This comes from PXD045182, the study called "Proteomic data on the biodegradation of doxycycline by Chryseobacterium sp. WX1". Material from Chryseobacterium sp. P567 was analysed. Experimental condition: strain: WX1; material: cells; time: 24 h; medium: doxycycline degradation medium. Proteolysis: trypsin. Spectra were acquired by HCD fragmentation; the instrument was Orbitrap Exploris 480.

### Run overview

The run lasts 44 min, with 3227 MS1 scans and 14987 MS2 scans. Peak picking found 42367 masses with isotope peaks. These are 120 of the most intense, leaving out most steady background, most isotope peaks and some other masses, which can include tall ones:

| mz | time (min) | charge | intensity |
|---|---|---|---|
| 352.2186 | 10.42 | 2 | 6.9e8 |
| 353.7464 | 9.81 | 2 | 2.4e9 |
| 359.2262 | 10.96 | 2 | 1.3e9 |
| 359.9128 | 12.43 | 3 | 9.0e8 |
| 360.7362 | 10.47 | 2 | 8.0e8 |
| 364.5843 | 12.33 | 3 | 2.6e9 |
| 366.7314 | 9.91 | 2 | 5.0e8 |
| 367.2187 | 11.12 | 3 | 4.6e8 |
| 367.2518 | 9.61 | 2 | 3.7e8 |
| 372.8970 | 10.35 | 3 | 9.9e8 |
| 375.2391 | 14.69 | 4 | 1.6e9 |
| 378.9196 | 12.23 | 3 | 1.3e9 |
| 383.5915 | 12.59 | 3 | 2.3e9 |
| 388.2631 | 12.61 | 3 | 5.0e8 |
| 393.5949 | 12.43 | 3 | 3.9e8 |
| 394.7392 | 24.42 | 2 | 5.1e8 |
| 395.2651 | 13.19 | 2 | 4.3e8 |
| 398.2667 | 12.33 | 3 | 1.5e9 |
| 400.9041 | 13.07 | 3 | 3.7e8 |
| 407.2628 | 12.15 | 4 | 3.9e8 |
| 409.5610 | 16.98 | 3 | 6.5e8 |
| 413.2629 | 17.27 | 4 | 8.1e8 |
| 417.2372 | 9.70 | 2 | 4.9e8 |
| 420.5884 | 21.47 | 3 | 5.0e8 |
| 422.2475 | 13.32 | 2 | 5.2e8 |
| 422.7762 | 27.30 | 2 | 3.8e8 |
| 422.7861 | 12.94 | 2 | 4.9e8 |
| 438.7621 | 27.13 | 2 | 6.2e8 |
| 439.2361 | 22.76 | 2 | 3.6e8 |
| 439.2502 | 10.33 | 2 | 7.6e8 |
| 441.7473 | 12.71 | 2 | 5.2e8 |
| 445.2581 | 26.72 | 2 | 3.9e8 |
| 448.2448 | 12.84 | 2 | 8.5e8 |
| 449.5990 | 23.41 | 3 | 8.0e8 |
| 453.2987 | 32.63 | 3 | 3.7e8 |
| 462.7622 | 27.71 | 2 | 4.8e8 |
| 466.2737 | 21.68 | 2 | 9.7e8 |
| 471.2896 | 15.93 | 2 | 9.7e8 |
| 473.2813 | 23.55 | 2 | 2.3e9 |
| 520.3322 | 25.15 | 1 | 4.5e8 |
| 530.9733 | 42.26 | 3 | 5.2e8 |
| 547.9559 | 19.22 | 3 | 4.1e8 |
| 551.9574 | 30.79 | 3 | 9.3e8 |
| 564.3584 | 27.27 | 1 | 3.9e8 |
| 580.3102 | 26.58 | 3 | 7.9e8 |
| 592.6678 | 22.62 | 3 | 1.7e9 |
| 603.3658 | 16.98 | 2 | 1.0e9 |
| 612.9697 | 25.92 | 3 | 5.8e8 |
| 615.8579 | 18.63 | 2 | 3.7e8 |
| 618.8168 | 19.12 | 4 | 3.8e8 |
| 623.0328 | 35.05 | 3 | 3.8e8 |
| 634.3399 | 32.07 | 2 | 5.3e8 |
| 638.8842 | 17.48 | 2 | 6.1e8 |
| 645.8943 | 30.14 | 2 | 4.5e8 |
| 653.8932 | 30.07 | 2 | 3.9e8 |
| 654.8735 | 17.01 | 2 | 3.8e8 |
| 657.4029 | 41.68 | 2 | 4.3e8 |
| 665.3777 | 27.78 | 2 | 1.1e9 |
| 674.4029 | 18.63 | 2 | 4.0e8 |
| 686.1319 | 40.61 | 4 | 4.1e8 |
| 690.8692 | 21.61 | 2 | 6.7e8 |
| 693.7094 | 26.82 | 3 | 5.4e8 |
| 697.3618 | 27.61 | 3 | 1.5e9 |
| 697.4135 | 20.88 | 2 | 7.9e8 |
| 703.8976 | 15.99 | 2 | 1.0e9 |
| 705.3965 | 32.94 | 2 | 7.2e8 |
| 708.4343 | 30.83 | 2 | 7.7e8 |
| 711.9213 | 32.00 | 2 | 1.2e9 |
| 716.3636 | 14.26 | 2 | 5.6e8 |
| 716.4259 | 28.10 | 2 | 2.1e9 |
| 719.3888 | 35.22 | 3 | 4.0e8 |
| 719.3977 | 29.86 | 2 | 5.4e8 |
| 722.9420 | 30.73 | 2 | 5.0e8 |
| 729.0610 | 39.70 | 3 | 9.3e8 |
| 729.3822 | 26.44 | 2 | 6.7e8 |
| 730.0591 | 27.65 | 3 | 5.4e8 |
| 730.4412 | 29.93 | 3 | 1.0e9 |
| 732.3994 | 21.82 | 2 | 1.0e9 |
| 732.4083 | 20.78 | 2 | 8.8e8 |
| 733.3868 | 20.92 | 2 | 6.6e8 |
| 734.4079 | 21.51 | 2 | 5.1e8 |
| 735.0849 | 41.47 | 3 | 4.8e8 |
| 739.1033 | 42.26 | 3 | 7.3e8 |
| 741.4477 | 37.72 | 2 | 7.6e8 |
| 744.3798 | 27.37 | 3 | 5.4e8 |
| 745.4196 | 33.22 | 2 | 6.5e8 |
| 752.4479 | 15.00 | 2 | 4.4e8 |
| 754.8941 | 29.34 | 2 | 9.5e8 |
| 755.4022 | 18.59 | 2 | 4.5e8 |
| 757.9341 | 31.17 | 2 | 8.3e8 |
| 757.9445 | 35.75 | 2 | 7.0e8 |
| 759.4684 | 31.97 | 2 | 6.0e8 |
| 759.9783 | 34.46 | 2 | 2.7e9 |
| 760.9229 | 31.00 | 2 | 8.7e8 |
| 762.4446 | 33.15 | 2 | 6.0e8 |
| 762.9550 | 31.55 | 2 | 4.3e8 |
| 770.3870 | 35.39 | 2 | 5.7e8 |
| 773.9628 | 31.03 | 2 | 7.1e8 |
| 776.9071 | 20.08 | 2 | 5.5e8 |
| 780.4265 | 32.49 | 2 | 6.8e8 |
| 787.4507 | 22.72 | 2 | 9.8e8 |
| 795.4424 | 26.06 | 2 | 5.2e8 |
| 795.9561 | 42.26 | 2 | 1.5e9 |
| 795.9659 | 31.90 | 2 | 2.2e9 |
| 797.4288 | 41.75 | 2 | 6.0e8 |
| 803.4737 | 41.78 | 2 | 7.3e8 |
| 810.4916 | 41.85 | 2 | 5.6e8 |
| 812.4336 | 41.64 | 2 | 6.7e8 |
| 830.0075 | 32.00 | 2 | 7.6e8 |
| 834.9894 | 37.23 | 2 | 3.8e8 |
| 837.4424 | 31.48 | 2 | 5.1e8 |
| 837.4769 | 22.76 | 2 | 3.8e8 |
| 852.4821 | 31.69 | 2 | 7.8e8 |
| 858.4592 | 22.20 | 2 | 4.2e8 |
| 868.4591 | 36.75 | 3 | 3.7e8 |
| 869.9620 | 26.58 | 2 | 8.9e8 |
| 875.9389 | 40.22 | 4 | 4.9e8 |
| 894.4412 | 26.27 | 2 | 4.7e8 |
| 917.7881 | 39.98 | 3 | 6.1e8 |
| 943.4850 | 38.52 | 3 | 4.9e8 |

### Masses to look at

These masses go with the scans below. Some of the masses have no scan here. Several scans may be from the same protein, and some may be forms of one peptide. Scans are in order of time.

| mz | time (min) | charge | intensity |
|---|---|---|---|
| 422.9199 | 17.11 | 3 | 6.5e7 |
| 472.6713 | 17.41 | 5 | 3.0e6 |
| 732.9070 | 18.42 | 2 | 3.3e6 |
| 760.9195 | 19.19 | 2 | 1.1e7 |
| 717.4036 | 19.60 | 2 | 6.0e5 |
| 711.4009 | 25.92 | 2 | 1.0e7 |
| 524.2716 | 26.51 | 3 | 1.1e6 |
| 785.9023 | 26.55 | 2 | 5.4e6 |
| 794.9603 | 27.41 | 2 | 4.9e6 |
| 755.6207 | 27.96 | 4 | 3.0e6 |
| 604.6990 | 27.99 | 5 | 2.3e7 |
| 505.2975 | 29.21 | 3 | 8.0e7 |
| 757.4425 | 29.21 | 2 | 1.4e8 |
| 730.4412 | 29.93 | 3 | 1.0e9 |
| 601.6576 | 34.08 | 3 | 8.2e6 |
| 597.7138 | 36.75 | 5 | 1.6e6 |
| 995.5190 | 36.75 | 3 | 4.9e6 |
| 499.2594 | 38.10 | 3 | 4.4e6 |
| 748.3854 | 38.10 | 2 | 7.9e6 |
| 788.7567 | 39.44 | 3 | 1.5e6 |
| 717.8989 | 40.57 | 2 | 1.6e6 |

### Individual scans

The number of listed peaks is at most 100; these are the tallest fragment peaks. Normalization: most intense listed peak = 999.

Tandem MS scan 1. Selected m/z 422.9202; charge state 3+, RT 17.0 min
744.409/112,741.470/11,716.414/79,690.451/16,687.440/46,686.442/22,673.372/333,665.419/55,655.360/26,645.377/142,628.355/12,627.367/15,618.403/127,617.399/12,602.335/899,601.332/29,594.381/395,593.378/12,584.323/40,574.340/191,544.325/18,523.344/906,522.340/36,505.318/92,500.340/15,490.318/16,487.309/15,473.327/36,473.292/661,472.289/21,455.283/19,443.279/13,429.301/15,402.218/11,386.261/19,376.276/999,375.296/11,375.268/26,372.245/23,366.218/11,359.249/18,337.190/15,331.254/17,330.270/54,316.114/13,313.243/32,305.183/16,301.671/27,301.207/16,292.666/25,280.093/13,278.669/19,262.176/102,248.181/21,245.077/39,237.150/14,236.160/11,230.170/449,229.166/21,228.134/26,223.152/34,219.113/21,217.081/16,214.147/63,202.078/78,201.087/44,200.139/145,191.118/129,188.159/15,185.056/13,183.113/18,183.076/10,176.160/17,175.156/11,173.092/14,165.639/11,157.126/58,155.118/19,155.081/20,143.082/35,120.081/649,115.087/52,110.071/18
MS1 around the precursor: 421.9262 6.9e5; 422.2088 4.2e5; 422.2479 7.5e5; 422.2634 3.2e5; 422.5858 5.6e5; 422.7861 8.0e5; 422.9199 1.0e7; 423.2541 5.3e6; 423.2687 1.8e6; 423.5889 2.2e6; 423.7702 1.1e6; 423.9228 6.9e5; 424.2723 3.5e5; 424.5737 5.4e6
Peak labels:
mz,ion
376.28,y1
523.34,y2
262.18,y2(2+)
594.38,y3
665.42,y4
473.29,b2
237.15,b2(2+)
602.34,b3
301.67,b3(2+)
673.37,b4
337.19,b4(2+)
744.41,b5
359.25,y1-NH3
455.28,b2-H2O
584.32,b3-H2O
292.67,b3-H2O(2+)
655.36,b4-H2O
330.27,a1
574.34,a3
645.38,a4
716.41,a5
115.09,AA-CO internal
143.08,AA internal
173.09,EA-CO internal
183.08,EA-H2O internal
191.12,AF-CO internal
201.09,EA internal
217.08,DE-CO internal
219.11,AF internal
245.08,DE internal
316.11,DEA internal
120.08,imm(F)
230.17,intact tag
Call: K(+229.16)DEAAFK(+229.16) 65%
From: Large ribosomal subunit protein uL5 (rplE, A0A411DNG2, Chryseobacterium indologenes), if the peptide is right

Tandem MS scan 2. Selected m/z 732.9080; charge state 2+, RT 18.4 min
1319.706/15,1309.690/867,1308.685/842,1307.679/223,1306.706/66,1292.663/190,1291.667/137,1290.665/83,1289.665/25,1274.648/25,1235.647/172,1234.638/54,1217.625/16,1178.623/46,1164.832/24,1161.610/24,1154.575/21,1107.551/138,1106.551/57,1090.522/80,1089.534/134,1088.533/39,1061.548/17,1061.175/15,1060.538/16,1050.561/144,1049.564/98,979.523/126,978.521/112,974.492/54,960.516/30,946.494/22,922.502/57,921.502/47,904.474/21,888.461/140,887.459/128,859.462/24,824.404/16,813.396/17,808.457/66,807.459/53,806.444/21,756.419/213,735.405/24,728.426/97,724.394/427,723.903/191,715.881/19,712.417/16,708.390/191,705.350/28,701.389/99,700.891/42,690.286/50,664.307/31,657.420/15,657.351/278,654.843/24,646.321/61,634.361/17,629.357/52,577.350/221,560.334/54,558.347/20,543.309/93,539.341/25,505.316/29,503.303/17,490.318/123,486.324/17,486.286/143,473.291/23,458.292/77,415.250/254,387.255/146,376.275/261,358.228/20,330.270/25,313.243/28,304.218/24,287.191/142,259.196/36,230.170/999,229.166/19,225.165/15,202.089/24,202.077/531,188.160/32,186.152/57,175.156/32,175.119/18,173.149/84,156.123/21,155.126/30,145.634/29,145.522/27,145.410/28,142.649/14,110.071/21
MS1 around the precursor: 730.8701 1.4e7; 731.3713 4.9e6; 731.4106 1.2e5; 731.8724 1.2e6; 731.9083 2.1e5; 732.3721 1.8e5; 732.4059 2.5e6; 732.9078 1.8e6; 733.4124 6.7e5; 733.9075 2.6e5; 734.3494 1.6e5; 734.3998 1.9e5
Peak labels:
mz,ion
376.28,y1
490.32,y2
577.35,y3
708.39,y4
807.46,y5
921.50,y6
978.52,y7
1049.56,y8
287.19,b1
415.25,b2
486.29,b3
543.31,b4
657.35,b5
756.42,b6
887.46,b7
974.49,b8
1088.53,b9
473.29,y2-NH3
904.47,y6-NH3
960.52,y7-H2O
259.20,a1
387.26,a2
458.29,a3
629.36,a5
728.43,a6
859.46,a7
946.49,a8
1060.54,a9
230.17,intact tag
808.46,y5+i
888.46,b7+i
922.50,y6+i
979.52,y7+i
1050.56,y8+i
1061.55,a9+i
1089.53,b9+i
Call: (+229.16)-GQAGNVMSNK(+229.16) picked at isotope +1 99%
From: Ferritin-like domain-containing protein (EG352_03450, A0A1Z3W0L2, Chryseobacterium indologenes)

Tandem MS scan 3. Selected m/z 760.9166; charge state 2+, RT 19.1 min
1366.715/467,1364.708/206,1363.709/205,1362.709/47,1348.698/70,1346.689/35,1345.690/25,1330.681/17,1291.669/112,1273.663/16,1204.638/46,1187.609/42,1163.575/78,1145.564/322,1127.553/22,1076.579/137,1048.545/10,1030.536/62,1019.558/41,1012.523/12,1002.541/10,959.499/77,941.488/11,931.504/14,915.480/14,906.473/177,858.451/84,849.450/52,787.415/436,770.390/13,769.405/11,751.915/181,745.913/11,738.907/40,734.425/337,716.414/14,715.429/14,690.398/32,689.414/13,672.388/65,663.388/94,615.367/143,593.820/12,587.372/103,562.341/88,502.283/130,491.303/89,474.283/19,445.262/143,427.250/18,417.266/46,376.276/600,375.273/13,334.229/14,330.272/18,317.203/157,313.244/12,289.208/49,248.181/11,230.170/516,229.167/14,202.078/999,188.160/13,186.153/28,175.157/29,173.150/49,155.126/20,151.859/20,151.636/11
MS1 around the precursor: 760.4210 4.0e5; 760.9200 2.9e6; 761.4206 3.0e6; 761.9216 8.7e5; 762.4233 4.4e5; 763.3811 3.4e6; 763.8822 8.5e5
Peak labels:
mz,ion
376.28,y1
491.30,y2
562.34,y3
663.39,y4
734.43,y5
849.45,y6
906.47,y7
1019.56,y8
1076.58,y9
1204.64,y10
317.20,b1
445.26,b2
502.28,b3
615.37,b4
672.39,b5
787.42,b6
858.45,b7
959.50,b8
1030.54,b9
1145.56,b10
716.41,y5-H2O
1187.61,y10-NH3
593.82,y10-H2O(2+)
427.25,b2-H2O
769.41,b6-H2O
770.39,b6-NH3
941.49,b8-H2O
1012.52,b9-H2O
1127.55,b10-H2O
289.21,a1
417.27,a2
474.28,a3
587.37,a4
931.50,a8
1002.54,a9
751.92,prec-H2O(2+)
230.17,intact tag
Call: (+229.16)-SQGLGDATADK(+229.16) 99%
From: Large ribosomal subunit protein uL5 (rplE, A0A411DNG2, Chryseobacterium indologenes)

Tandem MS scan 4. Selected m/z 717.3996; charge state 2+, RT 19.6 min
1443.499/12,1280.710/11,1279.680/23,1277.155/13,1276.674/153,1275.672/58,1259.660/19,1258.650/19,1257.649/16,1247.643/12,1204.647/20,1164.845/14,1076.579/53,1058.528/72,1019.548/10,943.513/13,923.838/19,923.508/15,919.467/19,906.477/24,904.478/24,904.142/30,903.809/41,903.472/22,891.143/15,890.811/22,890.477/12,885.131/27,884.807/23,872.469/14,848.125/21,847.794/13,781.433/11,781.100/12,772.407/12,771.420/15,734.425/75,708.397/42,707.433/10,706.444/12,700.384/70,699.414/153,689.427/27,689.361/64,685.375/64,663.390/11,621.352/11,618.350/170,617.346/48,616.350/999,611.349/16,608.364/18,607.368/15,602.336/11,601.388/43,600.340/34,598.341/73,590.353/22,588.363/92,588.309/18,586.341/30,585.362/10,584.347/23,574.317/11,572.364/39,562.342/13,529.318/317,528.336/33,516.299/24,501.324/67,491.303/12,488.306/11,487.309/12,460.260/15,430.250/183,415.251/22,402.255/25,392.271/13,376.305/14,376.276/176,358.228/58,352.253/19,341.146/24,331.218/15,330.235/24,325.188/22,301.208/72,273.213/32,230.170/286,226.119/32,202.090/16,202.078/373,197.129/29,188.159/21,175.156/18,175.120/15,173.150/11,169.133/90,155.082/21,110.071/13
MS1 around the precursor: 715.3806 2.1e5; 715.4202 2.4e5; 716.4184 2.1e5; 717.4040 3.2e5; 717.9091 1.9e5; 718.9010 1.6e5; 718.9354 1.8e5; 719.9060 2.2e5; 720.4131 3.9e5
Against scan 3, this peptide measures about 87.03 Da lighter. Recurring here: scan 3's y1, y2, y3, y4, y5, y7 and y9. Shifted by that mass: scan 3's b2 to 358.23 (b1 here), b3 to 415.25 (b2 here), b4 to 528.34 (b3 here), b5 to 585.36 (b4 here), b6 to 700.38 (b5 here).
Peak labels:
mz,ion
376.28,y1
491.30,y2
562.34,y3
663.39,y4
734.43,y5
906.48,y7
1076.58,y9
358.23,b1
415.25,b2
528.34,b3
585.36,b4
700.38,b5
771.42,b6
872.47,b7
943.51,b8
1058.53,b9
330.24,a1
708.40,prec-H2O(2+)
230.17,intact tag
Call: (+229.16)-QGLGDATADK(+229.16) 90%
From: Large ribosomal subunit protein uL5 (rplE, A0A411DNG2, Chryseobacterium indologenes)

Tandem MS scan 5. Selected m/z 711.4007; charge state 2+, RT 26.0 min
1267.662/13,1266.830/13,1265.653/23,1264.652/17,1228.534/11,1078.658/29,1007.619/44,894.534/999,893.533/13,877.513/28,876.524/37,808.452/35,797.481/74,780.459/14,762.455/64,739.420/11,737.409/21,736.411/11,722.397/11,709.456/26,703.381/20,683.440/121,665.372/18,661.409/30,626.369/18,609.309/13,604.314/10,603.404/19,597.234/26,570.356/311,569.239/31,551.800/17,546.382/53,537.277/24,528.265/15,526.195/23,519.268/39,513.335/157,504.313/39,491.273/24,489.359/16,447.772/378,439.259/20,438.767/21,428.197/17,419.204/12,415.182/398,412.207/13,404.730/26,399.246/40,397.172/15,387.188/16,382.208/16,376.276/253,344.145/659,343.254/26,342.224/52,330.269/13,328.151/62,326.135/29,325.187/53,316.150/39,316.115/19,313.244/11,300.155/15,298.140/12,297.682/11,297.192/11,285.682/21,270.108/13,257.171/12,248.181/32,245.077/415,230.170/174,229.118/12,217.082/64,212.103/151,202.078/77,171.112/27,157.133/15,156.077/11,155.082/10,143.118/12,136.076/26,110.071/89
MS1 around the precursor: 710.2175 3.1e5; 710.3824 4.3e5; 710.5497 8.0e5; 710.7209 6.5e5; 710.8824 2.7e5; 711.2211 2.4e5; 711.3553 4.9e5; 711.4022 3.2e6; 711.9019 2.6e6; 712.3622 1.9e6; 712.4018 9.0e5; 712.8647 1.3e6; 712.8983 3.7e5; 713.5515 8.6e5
Peak labels:
mz,ion
376.28,y1
513.34,y2
570.36,y3
683.44,y4
797.48,y5
399.25,y5(2+)
894.53,y6
447.77,y6(2+)
1007.62,y7
504.31,y7(2+)
1078.66,y8
245.08,b2
344.15,b3
415.18,b4
528.27,b5
780.46,y5-NH3
877.51,y6-NH3
439.26,y6-NH3(2+)
326.14,b3-H2O
397.17,b4-H2O
217.08,a2
316.15,a3
387.19,a4
143.12,VA-CO internal
171.11,VA internal
212.10,PN internal
229.12,EV internal
300.16,EVA internal
325.19,IPN internal
382.21,PNIG internal
519.27,PNIGH internal
110.07,imm(H)
230.17,intact tag
Call: DEVAIPNIGHK(+229.16) 99%
From: ATP synthase subunit a (atpB, A0A1Z3W0S4, Chryseobacterium indologenes)

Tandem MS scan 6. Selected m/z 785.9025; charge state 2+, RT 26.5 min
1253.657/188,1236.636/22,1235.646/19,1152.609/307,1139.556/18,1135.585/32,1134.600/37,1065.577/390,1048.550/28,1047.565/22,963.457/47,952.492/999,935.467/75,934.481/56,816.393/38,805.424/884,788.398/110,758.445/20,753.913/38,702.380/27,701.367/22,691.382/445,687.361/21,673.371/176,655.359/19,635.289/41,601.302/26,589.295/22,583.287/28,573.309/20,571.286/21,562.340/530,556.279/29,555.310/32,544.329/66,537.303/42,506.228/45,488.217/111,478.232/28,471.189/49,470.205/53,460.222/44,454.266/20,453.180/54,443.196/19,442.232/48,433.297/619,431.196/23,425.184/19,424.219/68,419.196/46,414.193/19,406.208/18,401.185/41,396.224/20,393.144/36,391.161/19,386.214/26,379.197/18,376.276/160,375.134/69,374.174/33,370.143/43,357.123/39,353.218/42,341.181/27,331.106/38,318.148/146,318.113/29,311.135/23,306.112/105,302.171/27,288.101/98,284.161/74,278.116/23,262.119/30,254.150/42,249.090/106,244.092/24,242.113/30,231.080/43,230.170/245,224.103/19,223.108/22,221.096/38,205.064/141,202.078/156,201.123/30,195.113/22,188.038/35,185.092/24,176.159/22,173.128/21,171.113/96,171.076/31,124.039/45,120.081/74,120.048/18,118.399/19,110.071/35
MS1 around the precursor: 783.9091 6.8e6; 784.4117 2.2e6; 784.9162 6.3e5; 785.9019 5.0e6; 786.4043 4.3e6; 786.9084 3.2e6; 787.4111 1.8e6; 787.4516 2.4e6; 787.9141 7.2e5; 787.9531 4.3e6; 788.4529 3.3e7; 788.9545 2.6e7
Peak labels:
mz,ion
376.28,y1
433.30,y2
562.34,y3
691.38,y4
805.42,y5
952.49,y6
1065.58,y7
1152.61,y8
1253.66,y9
171.11,b2
318.15,b3
419.20,b4
506.23,b5
544.33,y3-H2O
673.37,y4-H2O
788.40,y5-NH3
934.48,y6-H2O
935.47,y6-NH3
1047.57,y7-H2O
1048.55,y7-NH3
1134.60,y8-H2O
1135.59,y8-NH3
1235.65,y9-H2O
1236.64,y9-NH3
254.15,b3-CH4SO
401.19,b4-H2O
442.23,b5-CH4SO
488.22,b5-H2O
555.31,b6-CH4SO
601.30,b6-H2O
702.38,b7-CH4SO
478.23,a5
173.13,SL-CO internal
201.12,SL internal
205.06,GM(+15.99) internal
221.10,M(+15.99)T-CO internal
231.08,M(+15.99)T-H2O internal
244.09,NE internal
249.09,M(+15.99)T internal
262.12,FN internal
284.16,TSL-H2O internal
288.10,GM(+15.99)T-H2O internal
302.17,TSL internal
306.11,GM(+15.99)T internal
391.16,FNE internal
393.14,GM(+15.99)TS internal
120.08,imm(F)
230.17,intact tag
Call: IGM(+15.99)TSLFNEEGK(+229.16) 99%
From: Large ribosomal subunit protein uL3 (rplC, A0A411DNP4, Chryseobacterium indologenes)

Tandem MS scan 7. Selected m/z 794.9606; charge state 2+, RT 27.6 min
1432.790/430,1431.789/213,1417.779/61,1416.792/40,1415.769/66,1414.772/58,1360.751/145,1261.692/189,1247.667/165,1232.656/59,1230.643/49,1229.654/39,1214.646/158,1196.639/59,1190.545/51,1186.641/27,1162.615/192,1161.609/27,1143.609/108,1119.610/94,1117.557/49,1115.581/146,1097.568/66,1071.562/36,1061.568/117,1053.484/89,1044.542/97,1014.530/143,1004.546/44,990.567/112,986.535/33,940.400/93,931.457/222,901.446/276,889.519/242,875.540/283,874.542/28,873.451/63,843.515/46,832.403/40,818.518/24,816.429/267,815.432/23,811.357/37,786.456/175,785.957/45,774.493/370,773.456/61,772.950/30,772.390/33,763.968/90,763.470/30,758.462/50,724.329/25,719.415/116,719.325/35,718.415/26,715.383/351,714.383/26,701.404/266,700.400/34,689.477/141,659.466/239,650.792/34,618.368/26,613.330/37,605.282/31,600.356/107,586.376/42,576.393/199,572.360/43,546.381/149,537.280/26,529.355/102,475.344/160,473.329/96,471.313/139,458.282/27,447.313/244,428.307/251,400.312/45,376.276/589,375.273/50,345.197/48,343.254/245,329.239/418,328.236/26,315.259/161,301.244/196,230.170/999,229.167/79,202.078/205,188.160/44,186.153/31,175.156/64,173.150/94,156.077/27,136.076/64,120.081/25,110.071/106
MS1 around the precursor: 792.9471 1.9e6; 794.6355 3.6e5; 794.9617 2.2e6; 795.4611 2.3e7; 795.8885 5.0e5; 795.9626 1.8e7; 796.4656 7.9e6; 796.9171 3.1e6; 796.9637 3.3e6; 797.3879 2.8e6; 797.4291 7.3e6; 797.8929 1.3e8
Peak labels:
mz,ion
376.28,y1
447.31,y2
546.38,y3
659.47,y4
774.49,y5
329.24,b1
428.31,b2
529.36,b3
586.38,b4
701.40,b5
986.54,y7-NH3
1196.64,b10-NH3
301.24,a1
400.31,a2
785.96,prec-H2O(2+)
786.46,prec-NH3(2+)
230.17,intact tag
Call: (+229.16)-VVTGDNDIVAK(+229.16) 90%
From: Magnesium-transporting ATPase, P-type 1 (mgtA, A0AAD0Z0D1, Chryseobacterium indologenes)

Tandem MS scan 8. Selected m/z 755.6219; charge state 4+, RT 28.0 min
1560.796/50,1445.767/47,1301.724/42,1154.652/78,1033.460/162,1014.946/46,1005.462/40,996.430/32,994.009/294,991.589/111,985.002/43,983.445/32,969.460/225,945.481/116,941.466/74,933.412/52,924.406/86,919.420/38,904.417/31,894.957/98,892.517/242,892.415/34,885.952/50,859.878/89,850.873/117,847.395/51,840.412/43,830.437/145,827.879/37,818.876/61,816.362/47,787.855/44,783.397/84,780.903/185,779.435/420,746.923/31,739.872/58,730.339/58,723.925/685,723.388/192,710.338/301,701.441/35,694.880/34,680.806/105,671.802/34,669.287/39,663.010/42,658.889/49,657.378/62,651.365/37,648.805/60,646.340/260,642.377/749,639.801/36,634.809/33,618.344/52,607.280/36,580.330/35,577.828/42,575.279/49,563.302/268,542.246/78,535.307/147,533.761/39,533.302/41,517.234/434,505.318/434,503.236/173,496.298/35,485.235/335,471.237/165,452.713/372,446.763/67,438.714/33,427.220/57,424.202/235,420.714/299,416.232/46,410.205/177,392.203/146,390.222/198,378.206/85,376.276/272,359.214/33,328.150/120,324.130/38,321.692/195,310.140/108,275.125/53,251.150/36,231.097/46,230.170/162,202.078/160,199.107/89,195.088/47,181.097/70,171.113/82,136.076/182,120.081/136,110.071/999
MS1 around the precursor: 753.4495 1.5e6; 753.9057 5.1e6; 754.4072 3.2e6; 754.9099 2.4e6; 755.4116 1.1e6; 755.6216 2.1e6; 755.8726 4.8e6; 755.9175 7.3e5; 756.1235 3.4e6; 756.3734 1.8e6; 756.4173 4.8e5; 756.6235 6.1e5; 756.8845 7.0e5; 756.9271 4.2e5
Peak labels:
mz,ion
376.28,y1
505.32,y2
642.38,y3
321.69,y3(2+)
779.44,y4
390.22,y4(2+)
892.52,y5
446.76,y5(2+)
991.59,y6
496.30,y6(2+)
1154.65,y7
577.83,y7(2+)
1301.72,y8
651.37,y8(2+)
694.88,y9(2+)
1445.77,y10
723.39,y10(2+)
1560.80,y11
780.90,y11(2+)
830.44,y12(2+)
894.96,y13(2+)
945.48,y14(2+)
994.01,y15(2+)
663.01,y15(3+)
359.21,b1
416.23,b2
563.30,b3
710.34,b4
847.40,b5
424.20,b5(2+)
904.42,b6
452.71,b6(2+)
1033.46,b7
517.23,b7(2+)
680.81,b10(2+)
730.34,b11(2+)
787.86,b12(2+)
816.36,b13(2+)
859.88,b14(2+)
933.41,b15(2+)
1014.95,b16(2+)
885.95,y13-H2O(2+)
985.00,y15-H2O(2+)
646.34,b4-CH4SO
783.40,b5-CH4SO
969.46,b7-CH4SO
607.28,b9-H2O(2+)
671.80,b10-H2O(2+)
850.87,b14-H2O(2+)
924.41,b15-H2O(2+)
535.31,a3
1005.46,a7
171.11,PT-CO internal
181.10,PT-H2O internal
195.09,HG internal
199.11,PT internal
231.10,TE internal
251.15,LH internal
275.13,HH internal
310.14,EPT-H2O internal
324.13,HGE internal
328.15,EPT internal
410.21,FYV internal
427.22,PTEV internal
542.25,PTEVD internal
110.07,imm(H)
120.08,imm(F)
136.08,imm(Y)
230.17,intact tag
Call: (+229.16)-EGFM(+15.99)HGEPTEVDGSFYVLHHEK(+229.16) 99%
From: ATP synthase subunit a (atpB, A0A1Z3W0S4, Chryseobacterium indologenes)

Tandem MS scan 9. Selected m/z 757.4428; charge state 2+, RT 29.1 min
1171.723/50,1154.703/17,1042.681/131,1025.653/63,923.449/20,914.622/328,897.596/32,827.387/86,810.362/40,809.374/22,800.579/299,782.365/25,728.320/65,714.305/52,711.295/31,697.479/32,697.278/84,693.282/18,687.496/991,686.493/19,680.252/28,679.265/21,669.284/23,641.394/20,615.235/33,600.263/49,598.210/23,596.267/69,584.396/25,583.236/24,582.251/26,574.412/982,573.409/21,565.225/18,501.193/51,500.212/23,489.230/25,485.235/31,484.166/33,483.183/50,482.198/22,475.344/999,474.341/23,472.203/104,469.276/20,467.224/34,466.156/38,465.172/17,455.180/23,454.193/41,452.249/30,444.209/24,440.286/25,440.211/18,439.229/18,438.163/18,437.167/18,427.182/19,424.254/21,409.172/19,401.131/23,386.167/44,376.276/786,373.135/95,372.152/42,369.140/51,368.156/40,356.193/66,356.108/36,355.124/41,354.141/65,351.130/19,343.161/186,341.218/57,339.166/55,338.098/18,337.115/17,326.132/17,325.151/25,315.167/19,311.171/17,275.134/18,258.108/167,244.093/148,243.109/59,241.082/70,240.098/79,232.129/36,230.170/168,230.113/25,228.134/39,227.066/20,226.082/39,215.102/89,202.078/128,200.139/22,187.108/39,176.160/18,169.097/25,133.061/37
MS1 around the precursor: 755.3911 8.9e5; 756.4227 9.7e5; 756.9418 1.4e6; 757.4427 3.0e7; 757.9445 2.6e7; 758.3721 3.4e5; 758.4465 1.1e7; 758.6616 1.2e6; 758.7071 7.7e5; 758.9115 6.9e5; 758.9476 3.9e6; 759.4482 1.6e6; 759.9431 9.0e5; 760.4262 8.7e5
Peak labels:
mz,ion
376.28,y1
475.34,y2
574.41,y3
687.50,y4
800.58,y5
914.62,y6
1042.68,y7
1171.72,y8
215.10,b2
343.16,b3
472.20,b4
600.26,b5
714.31,b6
827.39,b7
897.60,y6-NH3
1025.65,y7-NH3
1154.70,y8-NH3
641.39,y9-H2O(2+)
325.15,b3-H2O
326.13,b3-NH3
454.19,b4-H2O
455.18,b4-NH3
582.25,b5-H2O
583.24,b5-NH3
697.28,b6-NH3
809.37,b7-H2O
810.36,b7-NH3
923.45,b8-NH3
187.11,a2
315.17,a3
444.21,a4
200.14,NL-CO internal
228.13,NL internal
230.11,QE-CO internal
240.10,QE-H2O internal
243.11,QN internal
244.09,DQ internal
258.11,QE internal
341.22,NLL internal
354.14,EQN-H2O internal
355.12,DQE-H2O internal
356.19,QNL internal
368.16,QEQ-H2O internal
372.15,EQN internal
373.14,DQE internal
386.17,QEQ internal
440.29,NLLV internal
469.28,QNLL internal
485.24,EQNL internal
500.21,QEQN internal
501.19,DQEQ internal
230.17,intact tag
Call: VDQEQNLLVVK(+229.16) 99%
From: Large ribosomal subunit protein uL3 (rplC, A0A411DNP4, Chryseobacterium indologenes)

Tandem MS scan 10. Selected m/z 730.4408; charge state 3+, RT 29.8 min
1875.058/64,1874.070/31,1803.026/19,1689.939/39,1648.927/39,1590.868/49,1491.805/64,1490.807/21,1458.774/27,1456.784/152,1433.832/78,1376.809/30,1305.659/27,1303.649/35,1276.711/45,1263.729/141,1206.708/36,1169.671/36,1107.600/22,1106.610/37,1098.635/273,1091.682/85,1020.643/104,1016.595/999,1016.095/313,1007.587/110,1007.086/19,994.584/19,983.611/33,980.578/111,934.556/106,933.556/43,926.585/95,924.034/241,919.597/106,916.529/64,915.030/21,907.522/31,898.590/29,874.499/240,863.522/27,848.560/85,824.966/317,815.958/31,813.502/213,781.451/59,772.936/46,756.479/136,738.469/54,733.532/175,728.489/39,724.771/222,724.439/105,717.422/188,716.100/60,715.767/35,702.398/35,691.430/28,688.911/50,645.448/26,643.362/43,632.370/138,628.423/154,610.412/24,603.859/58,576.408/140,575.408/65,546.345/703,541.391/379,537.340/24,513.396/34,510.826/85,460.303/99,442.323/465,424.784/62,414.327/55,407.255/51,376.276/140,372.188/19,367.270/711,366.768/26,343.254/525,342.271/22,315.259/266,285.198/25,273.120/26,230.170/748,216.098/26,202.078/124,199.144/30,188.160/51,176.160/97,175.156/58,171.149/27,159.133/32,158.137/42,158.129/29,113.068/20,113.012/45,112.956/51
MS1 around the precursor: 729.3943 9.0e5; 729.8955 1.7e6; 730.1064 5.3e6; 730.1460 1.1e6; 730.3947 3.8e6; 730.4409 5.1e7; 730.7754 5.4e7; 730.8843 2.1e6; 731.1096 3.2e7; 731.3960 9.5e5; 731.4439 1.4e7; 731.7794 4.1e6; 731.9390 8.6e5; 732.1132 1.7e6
Peak labels:
mz,ion
376.28,y1
733.53,y2
367.27,y2(2+)
848.56,y3
424.78,y3(2+)
919.60,y4
460.30,y4(2+)
1020.64,y5
510.83,y5(2+)
1091.68,y6
546.35,y6(2+)
1206.71,y7
603.86,y7(2+)
1263.73,y8
632.37,y8(2+)
1376.81,y9
688.91,y9(2+)
1433.83,y10
717.42,y10(2+)
781.45,y11(2+)
1648.93,y12
824.97,y12(2+)
874.50,y13(2+)
924.03,y14(2+)
343.25,b1
442.32,b2
541.39,b3
628.42,b4
756.48,b5
813.50,b6
926.59,b7
983.61,b8
1098.64,b9
1169.67,b10
1456.78,b13
907.52,b14(2+)
537.34,y6-H2O(2+)
772.94,y11-NH3(2+)
815.96,y12-H2O(2+)
915.03,y14-H2O(2+)
610.41,b4-H2O
738.47,b5-H2O
315.26,a1
414.33,a2
513.40,a3
728.49,a5
898.59,a7
724.44,prec-H2O(3+)
724.77,prec-NH3(3+)
171.15,VV-CO internal
199.14,VV internal
216.10,SQ internal
273.12,SQG internal
372.19,VSQG internal
230.17,intact tag
Call: (+229.16)-IVVSQGLGDATADK(+229.16)K(+229.16) 99%
From: Large ribosomal subunit protein uL5 (rplE, A0A411DNG2, Chryseobacterium indologenes)

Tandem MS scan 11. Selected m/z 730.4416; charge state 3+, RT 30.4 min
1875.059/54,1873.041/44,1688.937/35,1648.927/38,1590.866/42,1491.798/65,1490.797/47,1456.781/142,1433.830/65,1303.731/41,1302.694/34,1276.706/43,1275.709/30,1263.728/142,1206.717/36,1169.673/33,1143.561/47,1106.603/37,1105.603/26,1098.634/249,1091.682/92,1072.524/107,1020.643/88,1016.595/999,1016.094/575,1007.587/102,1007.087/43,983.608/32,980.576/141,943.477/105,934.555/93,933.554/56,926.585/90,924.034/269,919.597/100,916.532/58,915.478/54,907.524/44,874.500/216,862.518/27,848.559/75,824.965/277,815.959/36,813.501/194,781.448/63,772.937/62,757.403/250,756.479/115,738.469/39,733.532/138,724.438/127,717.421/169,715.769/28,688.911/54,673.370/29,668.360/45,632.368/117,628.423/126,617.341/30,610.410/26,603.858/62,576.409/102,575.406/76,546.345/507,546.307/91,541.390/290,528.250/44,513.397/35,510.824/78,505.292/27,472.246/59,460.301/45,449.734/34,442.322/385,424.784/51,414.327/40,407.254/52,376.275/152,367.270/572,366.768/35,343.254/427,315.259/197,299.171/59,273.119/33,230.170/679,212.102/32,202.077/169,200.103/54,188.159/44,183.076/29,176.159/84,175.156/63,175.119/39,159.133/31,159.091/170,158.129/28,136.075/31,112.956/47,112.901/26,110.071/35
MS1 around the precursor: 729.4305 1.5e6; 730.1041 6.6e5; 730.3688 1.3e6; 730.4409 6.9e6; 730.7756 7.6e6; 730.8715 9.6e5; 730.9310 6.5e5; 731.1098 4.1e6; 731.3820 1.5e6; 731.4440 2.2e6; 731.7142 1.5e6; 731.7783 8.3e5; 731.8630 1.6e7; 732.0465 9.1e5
The same precursor as scan 10. Shared peaks include scan 10's y9(2+), y10, y10(2+), y11(2+), y12, y12(2+), y13(2+) and y14(2+).
Peak labels:
mz,ion
376.28,y1
733.53,y2
367.27,y2(2+)
848.56,y3
424.78,y3(2+)
919.60,y4
460.30,y4(2+)
1020.64,y5
510.82,y5(2+)
1091.68,y6
546.35,y6(2+)
1206.72,y7
603.86,y7(2+)
1263.73,y8
632.37,y8(2+)
688.91,y9(2+)
1433.83,y10
717.42,y10(2+)
781.45,y11(2+)
1648.93,y12
824.97,y12(2+)
874.50,y13(2+)
924.03,y14(2+)
343.25,b1
442.32,b2
541.39,b3
628.42,b4
756.48,b5
813.50,b6
926.59,b7
983.61,b8
1098.63,b9
1169.67,b10
1456.78,b13
907.52,b14(2+)
772.94,y11-NH3(2+)
815.96,y12-H2O(2+)
610.41,b4-H2O
738.47,b5-H2O
315.26,a1
414.33,a2
513.40,a3
724.44,prec-H2O(3+)
273.12,SQG internal
299.17,QGL internal
230.17,intact tag
Call: (+229.16)-IVVSQGLGDATADK(+229.16)K(+229.16) 99%
From: Large ribosomal subunit protein uL5 (rplE, A0A411DNG2, Chryseobacterium indologenes)

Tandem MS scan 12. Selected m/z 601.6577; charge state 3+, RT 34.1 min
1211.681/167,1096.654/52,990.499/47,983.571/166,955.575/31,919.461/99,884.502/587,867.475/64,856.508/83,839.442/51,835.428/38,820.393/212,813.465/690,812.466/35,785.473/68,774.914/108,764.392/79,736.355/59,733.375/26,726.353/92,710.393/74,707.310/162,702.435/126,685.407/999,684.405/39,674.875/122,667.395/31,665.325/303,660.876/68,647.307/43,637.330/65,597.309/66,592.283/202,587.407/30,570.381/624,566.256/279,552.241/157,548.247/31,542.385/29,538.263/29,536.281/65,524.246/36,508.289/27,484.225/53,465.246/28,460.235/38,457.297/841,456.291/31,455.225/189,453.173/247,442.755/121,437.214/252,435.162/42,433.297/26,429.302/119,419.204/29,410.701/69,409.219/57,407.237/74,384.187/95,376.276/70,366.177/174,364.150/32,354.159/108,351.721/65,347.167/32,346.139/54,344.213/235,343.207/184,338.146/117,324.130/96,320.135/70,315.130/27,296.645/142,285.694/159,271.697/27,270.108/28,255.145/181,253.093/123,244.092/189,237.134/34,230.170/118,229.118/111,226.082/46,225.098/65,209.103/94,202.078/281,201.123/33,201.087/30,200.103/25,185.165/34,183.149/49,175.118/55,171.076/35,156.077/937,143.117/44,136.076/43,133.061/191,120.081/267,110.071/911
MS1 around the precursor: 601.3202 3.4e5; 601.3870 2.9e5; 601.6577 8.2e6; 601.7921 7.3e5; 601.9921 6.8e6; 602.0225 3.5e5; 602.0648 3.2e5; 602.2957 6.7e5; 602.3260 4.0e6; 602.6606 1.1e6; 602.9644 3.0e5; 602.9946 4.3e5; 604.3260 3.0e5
Peak labels:
mz,ion
156.08,y1
255.15,y2
384.19,y3
455.23,y4
592.28,y5
296.65,y5(2+)
707.31,y6
354.16,y6(2+)
820.39,y7
410.70,y7(2+)
919.46,y8
460.24,y8(2+)
990.50,y9
344.21,b1
457.30,b2
570.38,b3
685.41,b4
813.47,b5
884.50,b6
983.57,b7
1096.65,b8
1211.68,b9
674.88,b10(2+)
710.39,b11(2+)
774.91,b12(2+)
237.13,y2-H2O
366.18,y3-H2O
437.21,y4-H2O
665.33,y12-NH3(2+)
667.40,b4-H2O
867.48,b6-NH3
429.30,a2
542.39,a3
785.47,a5
856.51,a6
955.58,a7
200.10,QA internal
201.09,AE internal
201.12,LD-CO internal
209.10,HA internal
225.10,DH-CO internal
229.12,LD internal
244.09,DQ internal
253.09,DH internal
315.13,DQA internal
320.14,HAE-H2O internal
324.13,DHA internal
338.15,HAE internal
453.17,DHAE internal
465.25,VLDH internal
110.07,imm(H)
230.17,intact tag
Call: (+229.16)-NLLDQAVLDHAEVH 99%
From: Magnesium-transporting ATPase, P-type 1 (mgtA, A0AAD0Z0D1, Chryseobacterium indologenes)

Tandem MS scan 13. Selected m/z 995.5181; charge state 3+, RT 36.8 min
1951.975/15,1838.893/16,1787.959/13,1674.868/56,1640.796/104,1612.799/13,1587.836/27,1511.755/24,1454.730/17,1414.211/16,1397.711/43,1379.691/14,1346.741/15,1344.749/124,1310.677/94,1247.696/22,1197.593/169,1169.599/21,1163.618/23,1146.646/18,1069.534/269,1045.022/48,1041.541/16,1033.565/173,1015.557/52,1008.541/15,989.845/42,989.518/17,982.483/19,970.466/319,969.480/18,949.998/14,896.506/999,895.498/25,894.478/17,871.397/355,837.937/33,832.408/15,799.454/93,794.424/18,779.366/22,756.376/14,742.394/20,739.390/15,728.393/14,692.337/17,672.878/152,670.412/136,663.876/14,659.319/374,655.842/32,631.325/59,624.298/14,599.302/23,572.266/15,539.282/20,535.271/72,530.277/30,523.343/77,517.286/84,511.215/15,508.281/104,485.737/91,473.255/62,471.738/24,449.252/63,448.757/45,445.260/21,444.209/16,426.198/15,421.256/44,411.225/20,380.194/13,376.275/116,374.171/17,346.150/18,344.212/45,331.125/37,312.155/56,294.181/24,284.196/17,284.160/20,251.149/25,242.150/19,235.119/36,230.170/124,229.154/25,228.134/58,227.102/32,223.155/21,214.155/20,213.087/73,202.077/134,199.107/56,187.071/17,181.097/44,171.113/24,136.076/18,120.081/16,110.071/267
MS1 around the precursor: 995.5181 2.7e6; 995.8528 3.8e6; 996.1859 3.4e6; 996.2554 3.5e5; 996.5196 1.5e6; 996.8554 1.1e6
Peak labels:
mz,ion
376.28,y1
523.34,y2
670.41,y3
799.45,y4
896.51,y5
448.76,y5(2+)
1033.57,y6
517.29,y6(2+)
1146.65,y7
1247.70,y8
1344.75,y9
672.88,y9(2+)
1587.84,y12
794.42,y12(2+)
1674.87,y13
837.94,y13(2+)
1787.96,y14
894.48,y14(2+)
1163.62,y19(2+)
344.21,b1
473.26,b2
530.28,b3
659.32,b4
756.38,b5
871.40,b6
970.47,b7
1069.53,b8
1197.59,b9
1310.68,b10
1397.71,b11
1454.73,b12
1511.76,b13
1640.80,b14
1838.89,b16
1951.98,b17
1045.02,b18(2+)
1015.56,y6-H2O
508.28,y6-H2O(2+)
663.88,y9-H2O(2+)
728.39,y10-H2O(2+)
950.00,y15-NH3(2+)
1379.69,b11-H2O
445.26,a2
631.33,a4
1041.54,a8
1169.60,a9
1612.80,a14
989.52,prec-H2O(3+)
989.85,prec-NH3(3+)
171.11,PT-CO internal
181.10,PT-H2O internal
187.07,EG internal
199.11,PT internal
213.09,PD internal
214.16,QI-CO internal
223.16,IH-CO internal
227.10,EP internal
228.13,VQ internal
235.12,HP internal
242.15,QI internal
251.15,IH internal
312.16,PDV internal
331.13,SGGE internal
374.17,PEF internal
411.23,PDVV internal
449.25,PTIH internal
539.28,PDVVQ internal
110.07,imm(H)
120.08,imm(F)
230.17,intact tag
Call: (+229.16)-NEGEPDVVQISGGEPTIHPEFFK(+229.16) 99%
From: Radical SAM protein (EU348_19090, A0A411DS49, Chryseobacterium indologenes)

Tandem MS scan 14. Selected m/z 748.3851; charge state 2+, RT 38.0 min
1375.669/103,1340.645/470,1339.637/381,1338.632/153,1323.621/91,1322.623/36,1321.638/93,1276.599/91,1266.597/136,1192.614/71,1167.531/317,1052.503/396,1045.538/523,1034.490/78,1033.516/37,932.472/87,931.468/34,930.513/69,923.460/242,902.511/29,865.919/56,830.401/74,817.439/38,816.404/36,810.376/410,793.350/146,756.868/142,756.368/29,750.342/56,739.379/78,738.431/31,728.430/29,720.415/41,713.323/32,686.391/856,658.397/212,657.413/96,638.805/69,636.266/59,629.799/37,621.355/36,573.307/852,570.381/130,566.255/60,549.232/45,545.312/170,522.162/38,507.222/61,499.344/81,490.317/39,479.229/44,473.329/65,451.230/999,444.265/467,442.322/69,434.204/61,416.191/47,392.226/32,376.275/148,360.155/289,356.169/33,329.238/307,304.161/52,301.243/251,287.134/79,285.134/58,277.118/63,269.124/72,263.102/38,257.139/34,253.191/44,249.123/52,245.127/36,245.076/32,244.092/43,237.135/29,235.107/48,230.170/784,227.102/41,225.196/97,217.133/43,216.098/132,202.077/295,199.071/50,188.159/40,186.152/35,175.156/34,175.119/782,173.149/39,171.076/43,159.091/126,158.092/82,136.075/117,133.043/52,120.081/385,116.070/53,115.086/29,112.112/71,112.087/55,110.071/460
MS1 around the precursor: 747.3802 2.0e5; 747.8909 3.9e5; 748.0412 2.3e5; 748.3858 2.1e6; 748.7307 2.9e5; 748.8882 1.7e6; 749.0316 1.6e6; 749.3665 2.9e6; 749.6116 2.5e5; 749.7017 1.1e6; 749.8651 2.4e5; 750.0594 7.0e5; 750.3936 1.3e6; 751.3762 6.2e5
Peak labels:
mz,ion
175.12,y1
304.16,y2
451.23,y3
566.26,y4
713.32,y5
810.38,y6
923.46,y7
1052.50,y8
1167.53,y9
329.24,b1
444.27,b2
573.31,b3
686.39,b4
930.51,b6
1045.54,b7
1192.61,b8
1321.64,b9
158.09,y1-NH3
287.13,y2-NH3
434.20,y3-NH3
549.23,y4-NH3
793.35,y6-NH3
1034.49,y8-H2O
301.24,a1
545.31,a3
658.40,a4
902.51,a6
739.38,prec-H2O(2+)
217.13,PF-CO internal
235.11,FD-CO internal
245.08,DE internal
245.13,PF internal
249.12,FE-CO internal
263.10,FD internal
277.12,FE internal
360.16,PFD internal
507.22,PFDF internal
636.27,PFDFE internal
112.09,imm(R-NH3)
120.08,imm(F)
230.17,intact tag
Call: (+229.16)-VDEIPFDFER 99%
From: Magnesium-transporting ATPase, P-type 1 (mgtA, A0AAD0Z0D1, Chryseobacterium indologenes)

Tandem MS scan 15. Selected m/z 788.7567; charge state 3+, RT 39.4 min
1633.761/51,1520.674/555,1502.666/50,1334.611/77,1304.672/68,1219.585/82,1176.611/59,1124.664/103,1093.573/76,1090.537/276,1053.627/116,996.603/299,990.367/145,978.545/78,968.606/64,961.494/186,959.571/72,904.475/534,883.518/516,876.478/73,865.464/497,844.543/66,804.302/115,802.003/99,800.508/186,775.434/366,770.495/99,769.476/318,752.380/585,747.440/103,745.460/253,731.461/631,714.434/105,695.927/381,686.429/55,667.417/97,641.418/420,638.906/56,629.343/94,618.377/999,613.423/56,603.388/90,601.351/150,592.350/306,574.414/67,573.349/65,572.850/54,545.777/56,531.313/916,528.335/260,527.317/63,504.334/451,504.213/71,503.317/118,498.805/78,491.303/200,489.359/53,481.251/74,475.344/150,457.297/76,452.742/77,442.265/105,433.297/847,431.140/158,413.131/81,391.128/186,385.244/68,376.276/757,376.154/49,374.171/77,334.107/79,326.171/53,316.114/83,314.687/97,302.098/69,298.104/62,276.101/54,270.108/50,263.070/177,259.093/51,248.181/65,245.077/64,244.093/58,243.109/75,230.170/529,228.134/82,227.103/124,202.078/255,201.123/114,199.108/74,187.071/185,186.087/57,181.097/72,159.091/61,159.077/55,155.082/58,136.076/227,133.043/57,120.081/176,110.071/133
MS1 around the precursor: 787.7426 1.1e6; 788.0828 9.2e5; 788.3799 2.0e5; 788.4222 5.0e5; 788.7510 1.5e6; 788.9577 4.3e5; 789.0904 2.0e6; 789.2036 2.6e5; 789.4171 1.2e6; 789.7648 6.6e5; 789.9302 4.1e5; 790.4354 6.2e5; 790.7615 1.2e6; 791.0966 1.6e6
Peak labels:
mz,ion
376.28,y1
491.30,y2
592.35,y3
752.38,y4
865.46,y5
978.55,y6
1093.57,y7
457.30,b2
528.34,b3
641.42,b4
769.48,b5
883.52,b6
996.60,b7
1053.63,b8
1124.66,b9
1176.61,y8-CH4SO
1304.67,y10-CH4SO
613.42,a4
968.61,a7
276.10,GAM(+15.99) internal
334.11,AM(+15.99)D internal
376.15,M(+15.99)DI internal
391.13,GAM(+15.99)D internal
133.04,imm(C(cam))
230.17,intact tag
Call: (+229.16)-LNAIQNIGAM(+15.99)DILC(+57.02)TDK(+229.16) 99%
From: Magnesium-transporting ATPase, P-type 1 (mgtA, A0AAD0Z0D1, Chryseobacterium indologenes)

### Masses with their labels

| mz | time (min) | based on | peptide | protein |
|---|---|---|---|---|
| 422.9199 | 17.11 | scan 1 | K(+229.16)DEAAFK(+229.16) (uncertain) | rplE, if the peptide is right |
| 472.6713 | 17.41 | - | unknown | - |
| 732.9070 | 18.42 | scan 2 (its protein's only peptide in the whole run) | (+229.16)-GQAGNVMSNK(+229.16) picked at isotope +1 | Ferritin-like domain-containing protein (A0A1Z3W0L2) (rests on one peptide) |
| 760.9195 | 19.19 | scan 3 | (+229.16)-SQGLGDATADK(+229.16) | rplE |
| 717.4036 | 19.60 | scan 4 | (+229.16)-QGLGDATADK(+229.16) | rplE |
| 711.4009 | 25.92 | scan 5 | DEVAIPNIGHK(+229.16) | atpB |
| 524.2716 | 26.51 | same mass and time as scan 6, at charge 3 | IGM(+15.99)TSLFNEEGK(+229.16) | rplC |
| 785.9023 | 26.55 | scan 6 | IGM(+15.99)TSLFNEEGK(+229.16) | rplC |
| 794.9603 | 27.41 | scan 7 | (+229.16)-VVTGDNDIVAK(+229.16) | mgtA |
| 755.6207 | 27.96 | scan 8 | (+229.16)-EGFM(+15.99)HGEPTEVDGSFYVLHHEK(+229.16) | atpB |
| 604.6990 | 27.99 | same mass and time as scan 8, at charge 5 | (+229.16)-EGFM(+15.99)HGEPTEVDGSFYVLHHEK(+229.16) | atpB |
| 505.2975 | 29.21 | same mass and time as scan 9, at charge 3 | VDQEQNLLVVK(+229.16) | rplC |
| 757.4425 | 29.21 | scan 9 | VDQEQNLLVVK(+229.16) | rplC |
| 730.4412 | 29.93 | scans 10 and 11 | (+229.16)-IVVSQGLGDATADK(+229.16)K(+229.16) | rplE |
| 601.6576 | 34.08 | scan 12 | (+229.16)-NLLDQAVLDHAEVH | mgtA |
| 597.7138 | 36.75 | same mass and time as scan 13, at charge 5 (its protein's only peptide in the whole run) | (+229.16)-NEGEPDVVQISGGEPTIHPEFFK(+229.16) | Radical SAM protein (A0A411DS49) (rests on one peptide) |
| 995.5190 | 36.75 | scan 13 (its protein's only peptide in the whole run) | (+229.16)-NEGEPDVVQISGGEPTIHPEFFK(+229.16) | Radical SAM protein (A0A411DS49) (rests on one peptide) |
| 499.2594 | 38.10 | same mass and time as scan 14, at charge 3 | (+229.16)-VDEIPFDFER | mgtA |
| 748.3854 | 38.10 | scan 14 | (+229.16)-VDEIPFDFER | mgtA |
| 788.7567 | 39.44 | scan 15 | (+229.16)-LNAIQNIGAM(+15.99)DILC(+57.02)TDK(+229.16) | mgtA |
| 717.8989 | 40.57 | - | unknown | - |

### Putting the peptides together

- Scans 3, 4, 10 and 11: 3 peptides of Large ribosomal subunit protein uL5 (rplE, A0A411DNG2, Chryseobacterium indologenes). These scans cover residues 37-51 of its 183 residues. Scan 1 may belong here too.
- Scans 5 and 8: 2 peptides of ATP synthase subunit a (atpB, A0A1Z3W0S4, Chryseobacterium indologenes). These scans cover residues 91-112 and 187-197 of its 365 residues.
- Scans 6 and 9: 2 peptides of Large ribosomal subunit protein uL3 (rplC, A0A411DNP4, Chryseobacterium indologenes). These scans cover residues 9-20 and 181-191 of its 208 residues.
- Scans 7, 12, 14 and 15: 4 peptides of Magnesium-transporting ATPase, P-type 1 (mgtA, A0AAD0Z0D1, Chryseobacterium indologenes). These scans cover residues 338-354, 395-408, 420-429 and 558-568 of its 890 residues.